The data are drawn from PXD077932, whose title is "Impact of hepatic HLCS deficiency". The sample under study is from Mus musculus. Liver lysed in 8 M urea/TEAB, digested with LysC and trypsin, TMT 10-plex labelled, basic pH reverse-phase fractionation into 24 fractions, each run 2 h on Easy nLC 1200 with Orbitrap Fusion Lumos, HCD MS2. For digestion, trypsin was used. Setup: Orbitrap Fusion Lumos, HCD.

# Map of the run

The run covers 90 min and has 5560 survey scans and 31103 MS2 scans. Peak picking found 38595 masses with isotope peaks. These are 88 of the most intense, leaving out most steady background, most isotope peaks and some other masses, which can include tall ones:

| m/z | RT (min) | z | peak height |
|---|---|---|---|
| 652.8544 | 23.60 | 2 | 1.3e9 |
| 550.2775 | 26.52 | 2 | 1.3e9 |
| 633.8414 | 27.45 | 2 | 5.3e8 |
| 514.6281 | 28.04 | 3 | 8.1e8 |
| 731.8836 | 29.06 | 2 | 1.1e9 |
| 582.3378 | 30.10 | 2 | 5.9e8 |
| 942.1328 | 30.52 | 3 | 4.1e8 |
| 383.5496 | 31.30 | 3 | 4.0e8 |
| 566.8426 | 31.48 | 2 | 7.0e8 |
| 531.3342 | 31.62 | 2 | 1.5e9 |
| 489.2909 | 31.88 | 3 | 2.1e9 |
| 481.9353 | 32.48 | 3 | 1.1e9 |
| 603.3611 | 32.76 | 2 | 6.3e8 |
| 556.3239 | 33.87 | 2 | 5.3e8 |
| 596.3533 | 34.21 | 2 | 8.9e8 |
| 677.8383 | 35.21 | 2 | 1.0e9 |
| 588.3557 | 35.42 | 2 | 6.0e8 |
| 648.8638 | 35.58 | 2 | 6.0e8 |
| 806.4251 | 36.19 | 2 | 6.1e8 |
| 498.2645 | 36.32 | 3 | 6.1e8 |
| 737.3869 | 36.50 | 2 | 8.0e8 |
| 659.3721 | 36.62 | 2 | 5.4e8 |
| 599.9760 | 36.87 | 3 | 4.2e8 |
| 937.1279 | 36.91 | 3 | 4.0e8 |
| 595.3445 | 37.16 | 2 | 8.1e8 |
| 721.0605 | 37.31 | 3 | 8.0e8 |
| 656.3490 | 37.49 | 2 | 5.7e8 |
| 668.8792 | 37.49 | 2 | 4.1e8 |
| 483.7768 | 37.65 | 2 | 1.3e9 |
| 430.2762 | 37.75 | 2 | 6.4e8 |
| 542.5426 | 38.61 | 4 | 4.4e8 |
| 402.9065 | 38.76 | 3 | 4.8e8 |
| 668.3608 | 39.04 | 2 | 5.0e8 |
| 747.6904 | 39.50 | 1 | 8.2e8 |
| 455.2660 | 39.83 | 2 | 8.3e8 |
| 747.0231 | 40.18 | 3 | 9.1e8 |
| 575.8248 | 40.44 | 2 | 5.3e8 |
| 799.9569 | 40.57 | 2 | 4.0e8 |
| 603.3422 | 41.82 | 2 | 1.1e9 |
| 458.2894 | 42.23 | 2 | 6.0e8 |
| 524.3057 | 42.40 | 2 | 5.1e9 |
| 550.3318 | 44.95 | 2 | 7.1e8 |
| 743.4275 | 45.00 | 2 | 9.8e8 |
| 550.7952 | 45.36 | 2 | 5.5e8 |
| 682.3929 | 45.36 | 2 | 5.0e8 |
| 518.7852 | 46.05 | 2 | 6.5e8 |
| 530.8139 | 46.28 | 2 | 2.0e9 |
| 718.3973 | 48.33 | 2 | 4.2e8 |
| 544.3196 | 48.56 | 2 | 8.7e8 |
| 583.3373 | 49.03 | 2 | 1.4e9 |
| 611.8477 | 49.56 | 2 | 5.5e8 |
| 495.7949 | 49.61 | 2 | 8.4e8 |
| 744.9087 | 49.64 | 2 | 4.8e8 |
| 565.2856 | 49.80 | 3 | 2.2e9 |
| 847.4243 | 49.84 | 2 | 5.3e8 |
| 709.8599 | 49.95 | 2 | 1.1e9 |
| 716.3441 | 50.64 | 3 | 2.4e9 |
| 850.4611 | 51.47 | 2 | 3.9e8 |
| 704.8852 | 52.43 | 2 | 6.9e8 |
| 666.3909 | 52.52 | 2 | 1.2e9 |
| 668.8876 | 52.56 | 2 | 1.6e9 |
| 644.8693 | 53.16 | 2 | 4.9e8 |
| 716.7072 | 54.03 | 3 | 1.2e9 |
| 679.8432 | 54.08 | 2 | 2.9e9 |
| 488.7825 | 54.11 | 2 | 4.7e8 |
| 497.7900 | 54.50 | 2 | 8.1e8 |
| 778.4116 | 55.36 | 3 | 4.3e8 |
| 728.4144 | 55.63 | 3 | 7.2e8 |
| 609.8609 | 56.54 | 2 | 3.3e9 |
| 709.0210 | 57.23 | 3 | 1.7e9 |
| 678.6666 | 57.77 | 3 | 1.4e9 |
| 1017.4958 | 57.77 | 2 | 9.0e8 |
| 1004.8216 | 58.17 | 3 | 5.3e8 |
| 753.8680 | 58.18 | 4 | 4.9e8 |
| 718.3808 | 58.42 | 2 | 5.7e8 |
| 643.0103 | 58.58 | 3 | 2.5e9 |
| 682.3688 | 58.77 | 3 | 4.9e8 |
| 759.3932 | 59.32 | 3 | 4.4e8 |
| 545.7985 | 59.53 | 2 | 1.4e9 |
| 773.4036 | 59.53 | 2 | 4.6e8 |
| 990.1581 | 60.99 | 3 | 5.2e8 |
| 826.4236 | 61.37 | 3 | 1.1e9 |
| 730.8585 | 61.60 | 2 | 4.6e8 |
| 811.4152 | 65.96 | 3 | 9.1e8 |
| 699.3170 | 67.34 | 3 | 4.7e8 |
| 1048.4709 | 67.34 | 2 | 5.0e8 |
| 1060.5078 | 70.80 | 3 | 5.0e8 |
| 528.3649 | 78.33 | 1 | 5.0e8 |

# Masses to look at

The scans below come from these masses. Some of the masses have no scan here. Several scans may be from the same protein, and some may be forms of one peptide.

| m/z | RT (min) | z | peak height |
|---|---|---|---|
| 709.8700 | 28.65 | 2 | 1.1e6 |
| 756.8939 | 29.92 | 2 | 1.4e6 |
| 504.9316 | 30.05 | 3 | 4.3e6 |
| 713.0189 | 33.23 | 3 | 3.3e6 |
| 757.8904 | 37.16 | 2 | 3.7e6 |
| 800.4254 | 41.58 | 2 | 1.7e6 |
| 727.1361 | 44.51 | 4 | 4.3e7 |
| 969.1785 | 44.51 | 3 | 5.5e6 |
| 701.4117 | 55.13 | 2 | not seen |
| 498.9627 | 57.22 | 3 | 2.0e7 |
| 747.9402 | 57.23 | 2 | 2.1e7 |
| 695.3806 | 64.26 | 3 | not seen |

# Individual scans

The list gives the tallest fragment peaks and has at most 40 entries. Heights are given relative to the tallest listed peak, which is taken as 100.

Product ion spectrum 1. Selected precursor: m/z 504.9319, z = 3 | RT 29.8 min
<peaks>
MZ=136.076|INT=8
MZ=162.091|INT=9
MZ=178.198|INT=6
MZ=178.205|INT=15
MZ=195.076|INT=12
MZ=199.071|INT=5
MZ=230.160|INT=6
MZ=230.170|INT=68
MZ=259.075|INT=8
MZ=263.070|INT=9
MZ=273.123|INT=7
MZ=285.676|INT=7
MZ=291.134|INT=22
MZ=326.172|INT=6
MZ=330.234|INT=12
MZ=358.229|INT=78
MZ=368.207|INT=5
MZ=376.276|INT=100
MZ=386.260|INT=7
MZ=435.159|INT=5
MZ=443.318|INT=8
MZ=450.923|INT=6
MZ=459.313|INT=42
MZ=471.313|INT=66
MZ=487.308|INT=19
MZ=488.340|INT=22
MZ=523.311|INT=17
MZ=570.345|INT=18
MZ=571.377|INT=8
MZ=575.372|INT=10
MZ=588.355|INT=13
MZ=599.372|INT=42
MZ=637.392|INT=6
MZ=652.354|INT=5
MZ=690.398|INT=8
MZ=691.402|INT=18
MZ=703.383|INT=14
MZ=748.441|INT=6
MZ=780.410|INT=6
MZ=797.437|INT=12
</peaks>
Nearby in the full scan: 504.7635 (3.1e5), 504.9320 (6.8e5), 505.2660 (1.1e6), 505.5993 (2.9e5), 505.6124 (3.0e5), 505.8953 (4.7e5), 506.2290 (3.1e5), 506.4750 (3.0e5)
Matches:
- (+229.16)-QLQM(+15.99)DEM(+15.99)K(+229.16): 99%
Marked peaks:
- 230.17: intact tag
- 263.07: internal-M(+15.99)D
- 330.23: a(1)+
- 358.23: b(1)+
- 376.28: y(1)+
- 443.32: a(2)+
- 459.31: y(2)-CH4SO+
- 471.31: b(2)+
- 523.31: y(2)+
- 571.38: a(3)+
- 588.36: y(3)-CH4SO+
- 599.37: b(3)+
- 652.35: y(3)+
- 703.38: y(4)-CH4SO+
- 797.44: b(5)-CH4SO+

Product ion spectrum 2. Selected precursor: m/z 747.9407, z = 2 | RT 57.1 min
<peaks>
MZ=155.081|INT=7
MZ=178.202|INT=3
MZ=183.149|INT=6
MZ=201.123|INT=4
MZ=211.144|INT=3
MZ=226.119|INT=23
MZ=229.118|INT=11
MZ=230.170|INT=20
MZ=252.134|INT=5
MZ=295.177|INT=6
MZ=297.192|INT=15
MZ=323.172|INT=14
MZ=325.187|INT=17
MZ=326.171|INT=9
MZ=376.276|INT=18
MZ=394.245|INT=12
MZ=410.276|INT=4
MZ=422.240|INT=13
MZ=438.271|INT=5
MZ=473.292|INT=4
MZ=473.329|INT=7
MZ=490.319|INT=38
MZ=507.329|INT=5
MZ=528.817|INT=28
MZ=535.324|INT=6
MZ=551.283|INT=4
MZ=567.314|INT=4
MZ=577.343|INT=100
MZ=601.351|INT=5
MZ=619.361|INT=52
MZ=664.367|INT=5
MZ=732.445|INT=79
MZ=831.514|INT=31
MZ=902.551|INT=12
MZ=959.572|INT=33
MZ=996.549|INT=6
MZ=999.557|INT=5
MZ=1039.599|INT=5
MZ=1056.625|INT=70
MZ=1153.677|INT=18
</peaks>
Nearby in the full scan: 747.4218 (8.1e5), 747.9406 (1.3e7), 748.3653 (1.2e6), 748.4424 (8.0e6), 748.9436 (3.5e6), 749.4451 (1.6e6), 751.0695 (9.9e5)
Matches:
- IDIPPGAVLENK(+229.16): 99%
Marked peaks:
- 155.08: internal-PG
- 183.15: internal-IP-CO
- 201.12: a(2)+
- 211.14: internal-IP
- 226.12: internal-PGA
- 229.12: b(2)+
- 230.17: intact tag
- 252.13: internal-PPG
- 323.17: internal-PPGA
- 325.19: internal-PGAV
- 326.17: internal-DIP
- 376.28: y(1)+
- 422.24: internal-PPGAV
- 438.27: internal-PGAVL
- 473.29: y(2)-NH3+
- 490.32: y(2)+
- 528.82: y(8)++
- 535.32: internal-PPGAVL
- 567.31: internal-PGAVLE
- 577.34: y(9)++
- 601.35: y(3)-H2O+
- 619.36: y(3)+
- 664.37: b(7)+
- 732.45: y(4)+
- 831.51: y(5)+
- 902.55: y(6)+
- 959.57: y(7)+
- 1039.60: y(8)-NH3+
- 1056.63: y(8)+
- 1153.68: y(9)+

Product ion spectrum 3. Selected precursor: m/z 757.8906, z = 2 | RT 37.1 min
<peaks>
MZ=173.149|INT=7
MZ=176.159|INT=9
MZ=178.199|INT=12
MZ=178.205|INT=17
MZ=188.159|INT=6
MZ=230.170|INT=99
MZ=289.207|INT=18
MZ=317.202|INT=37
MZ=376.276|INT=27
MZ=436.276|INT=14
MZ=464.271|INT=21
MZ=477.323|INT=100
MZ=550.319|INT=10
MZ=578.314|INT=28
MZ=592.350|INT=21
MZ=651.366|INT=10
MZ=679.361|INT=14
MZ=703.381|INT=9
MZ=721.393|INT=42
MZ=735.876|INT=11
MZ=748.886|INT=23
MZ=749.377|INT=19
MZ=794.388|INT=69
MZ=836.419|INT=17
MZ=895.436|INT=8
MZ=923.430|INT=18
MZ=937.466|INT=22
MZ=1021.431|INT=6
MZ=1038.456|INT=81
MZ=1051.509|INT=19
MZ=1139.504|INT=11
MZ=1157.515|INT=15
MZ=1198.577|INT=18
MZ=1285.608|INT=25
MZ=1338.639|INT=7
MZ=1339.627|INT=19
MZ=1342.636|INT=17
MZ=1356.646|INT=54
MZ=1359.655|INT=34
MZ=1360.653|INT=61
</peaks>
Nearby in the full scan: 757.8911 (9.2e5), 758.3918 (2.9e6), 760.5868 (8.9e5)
Matches:
- (+229.16)-SFNTDEDTK(+229.16): 99%
Marked peaks:
- 230.17: intact tag
- 289.21: a(1)+
- 317.20: b(1)+
- 376.28: y(1)+
- 436.28: a(2)+
- 464.27: b(2)+
- 477.32: y(2)+
- 550.32: a(3)+
- 578.31: b(3)+
- 592.35: y(3)+
- 651.37: a(4)+
- 679.36: b(4)+
- 703.38: y(4)-H2O+
- 721.39: y(4)+
- 748.89: precursor-H2O++
- 749.38: precursor-NH3++
- 794.39: b(5)+
- 836.42: y(5)+
- 895.44: a(6)+
- 923.43: b(6)+
- 937.47: y(6)+
- 1021.43: b(7)-NH3+
- 1038.46: b(7)+
- 1051.51: y(7)+
- 1139.50: b(8)+
- 1198.58: y(8)+

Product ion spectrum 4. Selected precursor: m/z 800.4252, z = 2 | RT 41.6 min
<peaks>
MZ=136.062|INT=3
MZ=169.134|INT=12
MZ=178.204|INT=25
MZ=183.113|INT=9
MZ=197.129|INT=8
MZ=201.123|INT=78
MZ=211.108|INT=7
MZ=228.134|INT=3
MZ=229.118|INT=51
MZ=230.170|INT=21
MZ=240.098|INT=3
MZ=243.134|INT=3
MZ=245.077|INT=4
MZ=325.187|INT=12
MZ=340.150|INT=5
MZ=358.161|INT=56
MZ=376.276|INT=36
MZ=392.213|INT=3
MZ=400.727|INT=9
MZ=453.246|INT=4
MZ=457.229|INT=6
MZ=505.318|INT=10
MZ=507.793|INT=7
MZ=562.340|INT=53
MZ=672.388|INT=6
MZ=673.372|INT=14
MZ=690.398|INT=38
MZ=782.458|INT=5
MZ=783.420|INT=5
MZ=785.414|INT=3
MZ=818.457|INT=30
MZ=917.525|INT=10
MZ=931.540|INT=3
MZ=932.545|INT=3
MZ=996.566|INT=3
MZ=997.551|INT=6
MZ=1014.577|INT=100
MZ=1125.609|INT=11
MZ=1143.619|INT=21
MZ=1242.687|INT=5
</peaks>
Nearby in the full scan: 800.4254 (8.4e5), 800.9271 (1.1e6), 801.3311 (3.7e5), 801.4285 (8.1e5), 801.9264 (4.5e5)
Matches:
- DIEVEPVQQGEK(+229.16): 99%
Marked peaks:
- 169.13: internal-PV-CO
- 197.13: internal-PV
- 201.12: a(2)+
- 211.11: b(2)-H2O+
- 228.13: internal-VQ
- 229.12: b(2)+
- 230.17: intact tag
- 243.13: internal-IE
- 325.19: internal-PVQ
- 340.15: b(3)-H2O+
- 358.16: b(3)+
- 376.28: y(1)+
- 453.25: internal-PVQQ
- 457.23: b(4)+
- 505.32: y(2)+
- 507.79: y(7)++
- 562.34: y(3)+
- 672.39: y(4)-H2O+
- 673.37: y(4)-NH3+
- 690.40: y(4)+
- 818.46: y(5)+
- 917.53: y(6)+
- 996.57: y(7)-H2O+
- 997.55: y(7)-NH3+
- 1014.58: y(7)+
- 1125.61: y(8)-H2O+
- 1143.62: y(8)+
- 1242.69: y(9)+

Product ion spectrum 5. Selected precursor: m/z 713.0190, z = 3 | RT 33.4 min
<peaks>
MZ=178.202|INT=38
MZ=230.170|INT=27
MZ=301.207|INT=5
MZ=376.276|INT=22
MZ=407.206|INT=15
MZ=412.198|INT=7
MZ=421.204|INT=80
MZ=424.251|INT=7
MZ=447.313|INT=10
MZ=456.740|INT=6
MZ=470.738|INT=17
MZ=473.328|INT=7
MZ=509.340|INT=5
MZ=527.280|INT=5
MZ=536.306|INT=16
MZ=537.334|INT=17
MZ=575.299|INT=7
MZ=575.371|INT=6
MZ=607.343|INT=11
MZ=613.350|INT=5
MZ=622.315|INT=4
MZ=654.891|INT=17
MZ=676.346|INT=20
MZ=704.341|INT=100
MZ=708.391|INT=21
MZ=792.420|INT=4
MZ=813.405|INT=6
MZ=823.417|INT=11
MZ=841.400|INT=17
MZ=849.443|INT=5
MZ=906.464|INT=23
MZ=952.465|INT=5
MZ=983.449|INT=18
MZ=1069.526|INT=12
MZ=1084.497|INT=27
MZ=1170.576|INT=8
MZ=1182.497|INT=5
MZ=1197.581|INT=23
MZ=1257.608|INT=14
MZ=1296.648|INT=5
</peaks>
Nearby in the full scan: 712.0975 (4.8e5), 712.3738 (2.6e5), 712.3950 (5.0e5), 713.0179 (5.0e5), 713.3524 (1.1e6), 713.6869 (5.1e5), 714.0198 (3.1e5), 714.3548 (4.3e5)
Matches:
- (+229.16)-GSGGSEHVLTC(+57.02)DTAC(+57.02)K(+229.16): 99%
Marked peaks:
- 230.17: intact tag
- 376.28: y(1)+
- 412.20: b(7)-H2O++
- 421.20: b(7)++
- 470.74: b(8)++
- 527.28: b(9)++
- 536.31: y(2)+
- 575.30: b(5)+
- 607.34: y(3)+
- 676.35: a(6)+
- 704.34: b(6)+
- 708.39: y(4)+
- 813.41: a(7)+
- 823.42: y(5)+
- 841.40: b(7)+
- 983.45: y(6)+
- 1084.50: y(7)+
- 1197.58: y(8)+
- 1296.65: y(9)+

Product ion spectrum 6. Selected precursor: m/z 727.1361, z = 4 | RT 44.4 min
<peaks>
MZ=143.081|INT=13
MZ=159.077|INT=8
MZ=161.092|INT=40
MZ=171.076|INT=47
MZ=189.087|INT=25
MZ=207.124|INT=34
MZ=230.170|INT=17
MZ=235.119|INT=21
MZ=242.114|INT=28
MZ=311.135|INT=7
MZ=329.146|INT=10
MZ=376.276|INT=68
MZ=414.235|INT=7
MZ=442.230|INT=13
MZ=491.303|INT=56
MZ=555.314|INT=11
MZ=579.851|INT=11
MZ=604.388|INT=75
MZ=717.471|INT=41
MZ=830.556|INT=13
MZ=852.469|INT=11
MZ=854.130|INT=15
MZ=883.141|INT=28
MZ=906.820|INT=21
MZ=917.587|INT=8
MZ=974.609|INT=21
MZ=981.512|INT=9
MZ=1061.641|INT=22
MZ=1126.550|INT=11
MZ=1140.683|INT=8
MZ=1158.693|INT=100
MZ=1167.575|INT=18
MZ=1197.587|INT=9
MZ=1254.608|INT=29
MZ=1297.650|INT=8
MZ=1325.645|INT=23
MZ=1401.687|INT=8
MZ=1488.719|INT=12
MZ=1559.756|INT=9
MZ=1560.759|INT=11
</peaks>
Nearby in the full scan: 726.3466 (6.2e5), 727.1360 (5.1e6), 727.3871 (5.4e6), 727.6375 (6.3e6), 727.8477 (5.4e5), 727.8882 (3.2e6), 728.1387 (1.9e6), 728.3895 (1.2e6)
Matches:
- TSASGEEANSRPVVQPHPSGSLIIDK(+229.16): 90%
Marked peaks:
- 159.08: internal-SA
- 161.09: a(2)+
- 171.08: b(2)-H2O+
- 189.09: b(2)+
- 207.12: internal-PH-CO
- 230.17: intact tag
- 235.12: internal-PH
- 242.11: b(3)-H2O+
- 329.15: b(4)-H2O+
- 376.28: y(1)+
- 442.23: internal-PSGSL
- 491.30: y(2)+
- 555.31: internal-PSGSLI
- 579.85: y(9)++
- 604.39: y(3)+
- 717.47: y(4)+
- 830.56: y(5)+
- 917.59: y(6)+
- 974.61: y(7)+
- 1061.64: y(8)+
- 1140.68: y(9)-H2O+
- 1158.69: y(9)+

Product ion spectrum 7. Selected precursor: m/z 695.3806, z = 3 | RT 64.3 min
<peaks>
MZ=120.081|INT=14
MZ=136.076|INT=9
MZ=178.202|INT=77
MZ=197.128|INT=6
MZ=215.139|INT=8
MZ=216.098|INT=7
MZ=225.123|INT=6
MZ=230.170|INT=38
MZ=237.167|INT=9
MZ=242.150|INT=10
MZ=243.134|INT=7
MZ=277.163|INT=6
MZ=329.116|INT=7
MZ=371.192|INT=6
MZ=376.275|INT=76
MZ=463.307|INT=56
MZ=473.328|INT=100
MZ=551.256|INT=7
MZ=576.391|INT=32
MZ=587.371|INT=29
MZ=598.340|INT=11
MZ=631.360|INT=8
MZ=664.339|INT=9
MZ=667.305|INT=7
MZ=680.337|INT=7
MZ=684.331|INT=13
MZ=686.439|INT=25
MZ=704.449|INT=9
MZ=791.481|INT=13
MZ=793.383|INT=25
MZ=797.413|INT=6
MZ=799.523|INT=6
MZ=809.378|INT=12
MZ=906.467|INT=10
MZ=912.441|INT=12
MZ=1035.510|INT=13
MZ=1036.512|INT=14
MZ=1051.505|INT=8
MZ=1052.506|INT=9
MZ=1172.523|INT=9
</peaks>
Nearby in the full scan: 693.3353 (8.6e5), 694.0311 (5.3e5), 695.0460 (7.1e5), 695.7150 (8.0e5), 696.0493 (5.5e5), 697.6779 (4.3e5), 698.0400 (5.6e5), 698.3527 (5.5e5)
Matches:
- LQEQNAIDMEIIVNPK(+229.16): 99%
Marked peaks:
- 215.14: internal-EI-CO
- 225.12: b(2)-NH3+
- 230.17: intact tag
- 237.17: y(2)++
- 242.15: b(2)+
- 243.13: internal-EI
- 371.19: b(3)+
- 376.28: y(1)+
- 473.33: y(2)+
- 587.37: y(3)+
- 667.31: b(6)-NH3+
- 684.33: b(6)+
- 686.44: y(4)+
- 797.41: b(7)+
- 799.52: y(5)+
- 912.44: b(8)+
- 1172.52: b(10)+

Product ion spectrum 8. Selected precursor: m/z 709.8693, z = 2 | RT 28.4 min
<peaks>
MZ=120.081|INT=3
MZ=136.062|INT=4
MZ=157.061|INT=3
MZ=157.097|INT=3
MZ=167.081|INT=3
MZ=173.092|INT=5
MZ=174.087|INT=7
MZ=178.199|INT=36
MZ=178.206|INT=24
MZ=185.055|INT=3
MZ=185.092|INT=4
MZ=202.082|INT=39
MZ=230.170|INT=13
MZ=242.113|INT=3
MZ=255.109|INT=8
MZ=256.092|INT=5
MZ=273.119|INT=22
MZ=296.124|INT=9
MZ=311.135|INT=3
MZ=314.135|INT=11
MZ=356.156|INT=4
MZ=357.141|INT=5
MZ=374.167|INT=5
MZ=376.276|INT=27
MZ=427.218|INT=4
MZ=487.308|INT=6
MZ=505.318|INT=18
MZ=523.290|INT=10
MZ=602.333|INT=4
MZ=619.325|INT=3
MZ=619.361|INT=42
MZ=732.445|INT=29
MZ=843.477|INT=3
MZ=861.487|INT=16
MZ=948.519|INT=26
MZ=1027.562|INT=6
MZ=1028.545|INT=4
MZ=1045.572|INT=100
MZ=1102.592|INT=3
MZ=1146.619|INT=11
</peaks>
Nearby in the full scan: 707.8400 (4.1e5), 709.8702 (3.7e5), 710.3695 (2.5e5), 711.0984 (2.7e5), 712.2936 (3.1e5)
Matches:
- NSATPSELNEK(+229.16): 99%
Marked peaks:
- 157.10: internal-PS-CO
- 167.08: internal-PS-H2O
- 173.09: internal-AT
- 174.09: a(2)+
- 185.06: b(2)-NH3+
- 185.09: internal-PS
- 202.08: b(2)+
- 230.17: intact tag
- 255.11: b(3)-H2O+
- 256.09: b(3)-NH3+
- 273.12: b(3)+
- 296.12: internal-PSE-H2O
- 314.14: internal-PSE
- 356.16: b(4)-H2O+
- 357.14: b(4)-NH3+
- 374.17: b(4)+
- 376.28: y(1)+
- 427.22: internal-PSEL
- 487.31: y(2)-H2O+
- 505.32: y(2)+
- 523.29: y(7)++
- 602.33: y(3)-NH3+
- 619.36: y(3)+
- 732.45: y(4)+
- 843.48: y(5)-H2O+
- 861.49: y(5)+
- 948.52: y(6)+
- 1027.56: y(7)-H2O+
- 1028.55: y(7)-NH3+
- 1045.57: y(7)+
- 1146.62: y(8)+

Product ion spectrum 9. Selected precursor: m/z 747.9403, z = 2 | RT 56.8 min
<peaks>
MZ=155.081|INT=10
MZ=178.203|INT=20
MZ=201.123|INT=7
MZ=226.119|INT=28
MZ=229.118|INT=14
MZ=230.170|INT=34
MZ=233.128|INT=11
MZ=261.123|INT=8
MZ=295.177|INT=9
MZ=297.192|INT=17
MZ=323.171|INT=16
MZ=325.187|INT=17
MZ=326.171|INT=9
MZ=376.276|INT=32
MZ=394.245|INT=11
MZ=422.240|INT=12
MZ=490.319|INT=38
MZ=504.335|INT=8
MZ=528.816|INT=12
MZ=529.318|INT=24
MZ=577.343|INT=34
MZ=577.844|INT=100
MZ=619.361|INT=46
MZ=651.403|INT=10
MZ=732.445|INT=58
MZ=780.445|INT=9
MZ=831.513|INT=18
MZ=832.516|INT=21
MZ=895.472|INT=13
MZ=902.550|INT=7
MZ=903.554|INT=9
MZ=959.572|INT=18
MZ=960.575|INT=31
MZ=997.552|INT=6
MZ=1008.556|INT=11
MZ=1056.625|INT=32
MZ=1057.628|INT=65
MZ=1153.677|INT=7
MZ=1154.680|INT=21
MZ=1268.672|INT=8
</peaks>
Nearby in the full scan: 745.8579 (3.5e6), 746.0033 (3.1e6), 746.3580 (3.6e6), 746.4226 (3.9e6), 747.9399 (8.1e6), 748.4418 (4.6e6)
Same precursor as scan 2 and at about the same time. Shared peaks include scan 2's y(4)+, y(5)+, y(6)+, y(7)+, y(8)+, y(8)++, y(9)+ and y(9)++.
Matches:
- IDIPPGAVLENK(+229.16): 99%
Marked peaks:
- 201.12: a(2)+
- 226.12: internal-PGA
- 229.12: b(2)+
- 230.17: intact tag
- 323.17: internal-PPGA
- 325.19: internal-PGAV
- 326.17: internal-DIP
- 376.28: y(1)+
- 422.24: internal-PPGAV
- 490.32: y(2)+
- 528.82: y(8)++
- 577.34: y(9)++
- 619.36: y(3)+
- 732.45: y(4)+
- 831.51: y(5)+
- 902.55: y(6)+
- 959.57: y(7)+
- 1056.63: y(8)+
- 1153.68: y(9)+

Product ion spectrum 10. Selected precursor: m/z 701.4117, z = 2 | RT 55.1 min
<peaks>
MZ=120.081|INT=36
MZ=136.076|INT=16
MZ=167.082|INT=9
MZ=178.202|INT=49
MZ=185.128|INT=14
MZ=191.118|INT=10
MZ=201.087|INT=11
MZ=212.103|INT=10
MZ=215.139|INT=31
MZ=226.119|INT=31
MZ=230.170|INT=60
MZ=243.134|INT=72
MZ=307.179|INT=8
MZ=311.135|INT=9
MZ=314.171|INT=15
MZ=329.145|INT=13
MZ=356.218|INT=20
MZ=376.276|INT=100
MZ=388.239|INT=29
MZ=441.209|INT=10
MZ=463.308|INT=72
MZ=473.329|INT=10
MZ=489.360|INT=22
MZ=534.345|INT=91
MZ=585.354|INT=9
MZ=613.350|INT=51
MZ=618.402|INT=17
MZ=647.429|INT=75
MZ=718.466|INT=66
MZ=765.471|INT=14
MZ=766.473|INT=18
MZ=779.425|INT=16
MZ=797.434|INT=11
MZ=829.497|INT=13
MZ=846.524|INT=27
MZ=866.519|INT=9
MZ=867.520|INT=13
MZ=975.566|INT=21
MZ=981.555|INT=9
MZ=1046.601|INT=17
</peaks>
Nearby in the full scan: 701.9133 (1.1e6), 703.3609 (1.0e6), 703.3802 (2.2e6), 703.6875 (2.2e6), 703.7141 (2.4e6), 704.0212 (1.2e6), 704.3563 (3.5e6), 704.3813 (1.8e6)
Matches:
- LELAEQALASK(+229.16): 99%
Marked peaks:
- 185.13: internal-LA
- 201.09: internal-AE
- 215.14: a(2)+
- 230.17: intact tag
- 243.13: b(2)+
- 311.14: internal-AEQ-H2O
- 314.17: internal-ELA
- 329.15: internal-AEQ
- 356.22: b(3)+
- 376.28: y(1)+
- 463.31: y(2)+
- 534.35: y(3)+
- 647.43: y(4)+
- 718.47: y(5)+
- 829.50: y(6)-NH3+
- 846.52: y(6)+
- 975.57: y(7)+
- 1046.60: y(8)+

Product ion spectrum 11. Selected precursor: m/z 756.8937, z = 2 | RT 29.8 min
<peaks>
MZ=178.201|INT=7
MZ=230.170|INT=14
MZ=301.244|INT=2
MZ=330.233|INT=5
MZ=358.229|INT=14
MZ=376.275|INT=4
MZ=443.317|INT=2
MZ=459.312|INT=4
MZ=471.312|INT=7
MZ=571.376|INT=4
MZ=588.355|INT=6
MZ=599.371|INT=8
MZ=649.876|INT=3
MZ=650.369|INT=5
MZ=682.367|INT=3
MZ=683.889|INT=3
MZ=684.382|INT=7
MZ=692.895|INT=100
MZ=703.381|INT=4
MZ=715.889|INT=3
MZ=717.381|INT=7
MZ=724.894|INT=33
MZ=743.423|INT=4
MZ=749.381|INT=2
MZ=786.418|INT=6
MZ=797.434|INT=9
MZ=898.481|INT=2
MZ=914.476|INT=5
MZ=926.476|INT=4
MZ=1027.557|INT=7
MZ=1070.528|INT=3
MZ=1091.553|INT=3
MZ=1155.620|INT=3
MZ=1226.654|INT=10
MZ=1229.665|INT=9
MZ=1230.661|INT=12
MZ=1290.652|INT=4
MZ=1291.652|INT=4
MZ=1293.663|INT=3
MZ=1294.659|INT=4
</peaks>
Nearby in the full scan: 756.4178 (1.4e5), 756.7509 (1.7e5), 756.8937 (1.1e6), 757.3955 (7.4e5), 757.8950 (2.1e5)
Same neutral mass as scan 1, at another charge and at about the same time. Recurring here: scan 1's b(1)+, b(2)+, b(3)+ and y(1)+.
Matches:
- (+229.16)-QLQM(+15.99)DEM(+15.99)K(+229.16): 90%
Marked peaks:
- 230.17: intact tag
- 330.23: a(1)+
- 358.23: b(1)+
- 376.28: y(1)+
- 443.32: a(2)+
- 459.31: y(2)-CH4SO+
- 471.31: b(2)+
- 571.38: a(3)+
- 588.36: y(3)-CH4SO+
- 599.37: b(3)+
- 703.38: y(4)-CH4SO+
- 724.89: precursor-CH4SO++
- 749.38: y(4)-H2O+
- 797.43: b(5)-CH4SO+
- 926.48: b(6)-CH4SO+

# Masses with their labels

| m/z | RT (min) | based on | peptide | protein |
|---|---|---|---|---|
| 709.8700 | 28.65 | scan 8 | NSATPSELNEK(+229.16) | Optn |
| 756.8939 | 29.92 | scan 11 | (+229.16)-QLQM(+15.99)DEM(+15.99)K(+229.16) | Optn |
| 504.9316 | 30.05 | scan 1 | (+229.16)-QLQM(+15.99)DEM(+15.99)K(+229.16) | Optn |
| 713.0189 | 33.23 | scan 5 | (+229.16)-GSGGSEHVLTC(+57.02)DTAC(+57.02)K(+229.16) | Tmem214 |
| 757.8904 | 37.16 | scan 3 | (+229.16)-SFNTDEDTK(+229.16) | Ugp2 |
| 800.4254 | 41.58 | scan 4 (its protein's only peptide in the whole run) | DIEVEPVQQGEK(+229.16) | Rock1 (rests on one peptide) |
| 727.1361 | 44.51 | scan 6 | TSASGEEANSRPVVQPHPSGSLIIDK(+229.16) | Pdlim1 |
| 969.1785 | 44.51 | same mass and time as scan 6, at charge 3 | TSASGEEANSRPVVQPHPSGSLIIDK(+229.16) | Pdlim1 |
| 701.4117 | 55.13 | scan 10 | LELAEQALASK(+229.16) | Optn |
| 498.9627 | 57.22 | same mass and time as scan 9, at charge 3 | IDIPPGAVLENK(+229.16) | Ugp2 |
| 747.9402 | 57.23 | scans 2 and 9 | IDIPPGAVLENK(+229.16) | Ugp2 |
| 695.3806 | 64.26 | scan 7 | LQEQNAIDMEIIVNPK(+229.16) | Ugp2 |

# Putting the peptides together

- Scans 1, 8, 10 and 11: 3 peptides of Optineurin (Optn, Q8K3K8). These scans cover residues 344-354 and 433-451 of its 584 residues.
- Scans 2, 3, 7 and 9: 3 peptides of UTP--glucose-1-phosphate uridylyltransferase (Ugp2, Q91ZJ5). These scans cover residues 164-172, 342-357 and 486-497 of its 508 residues.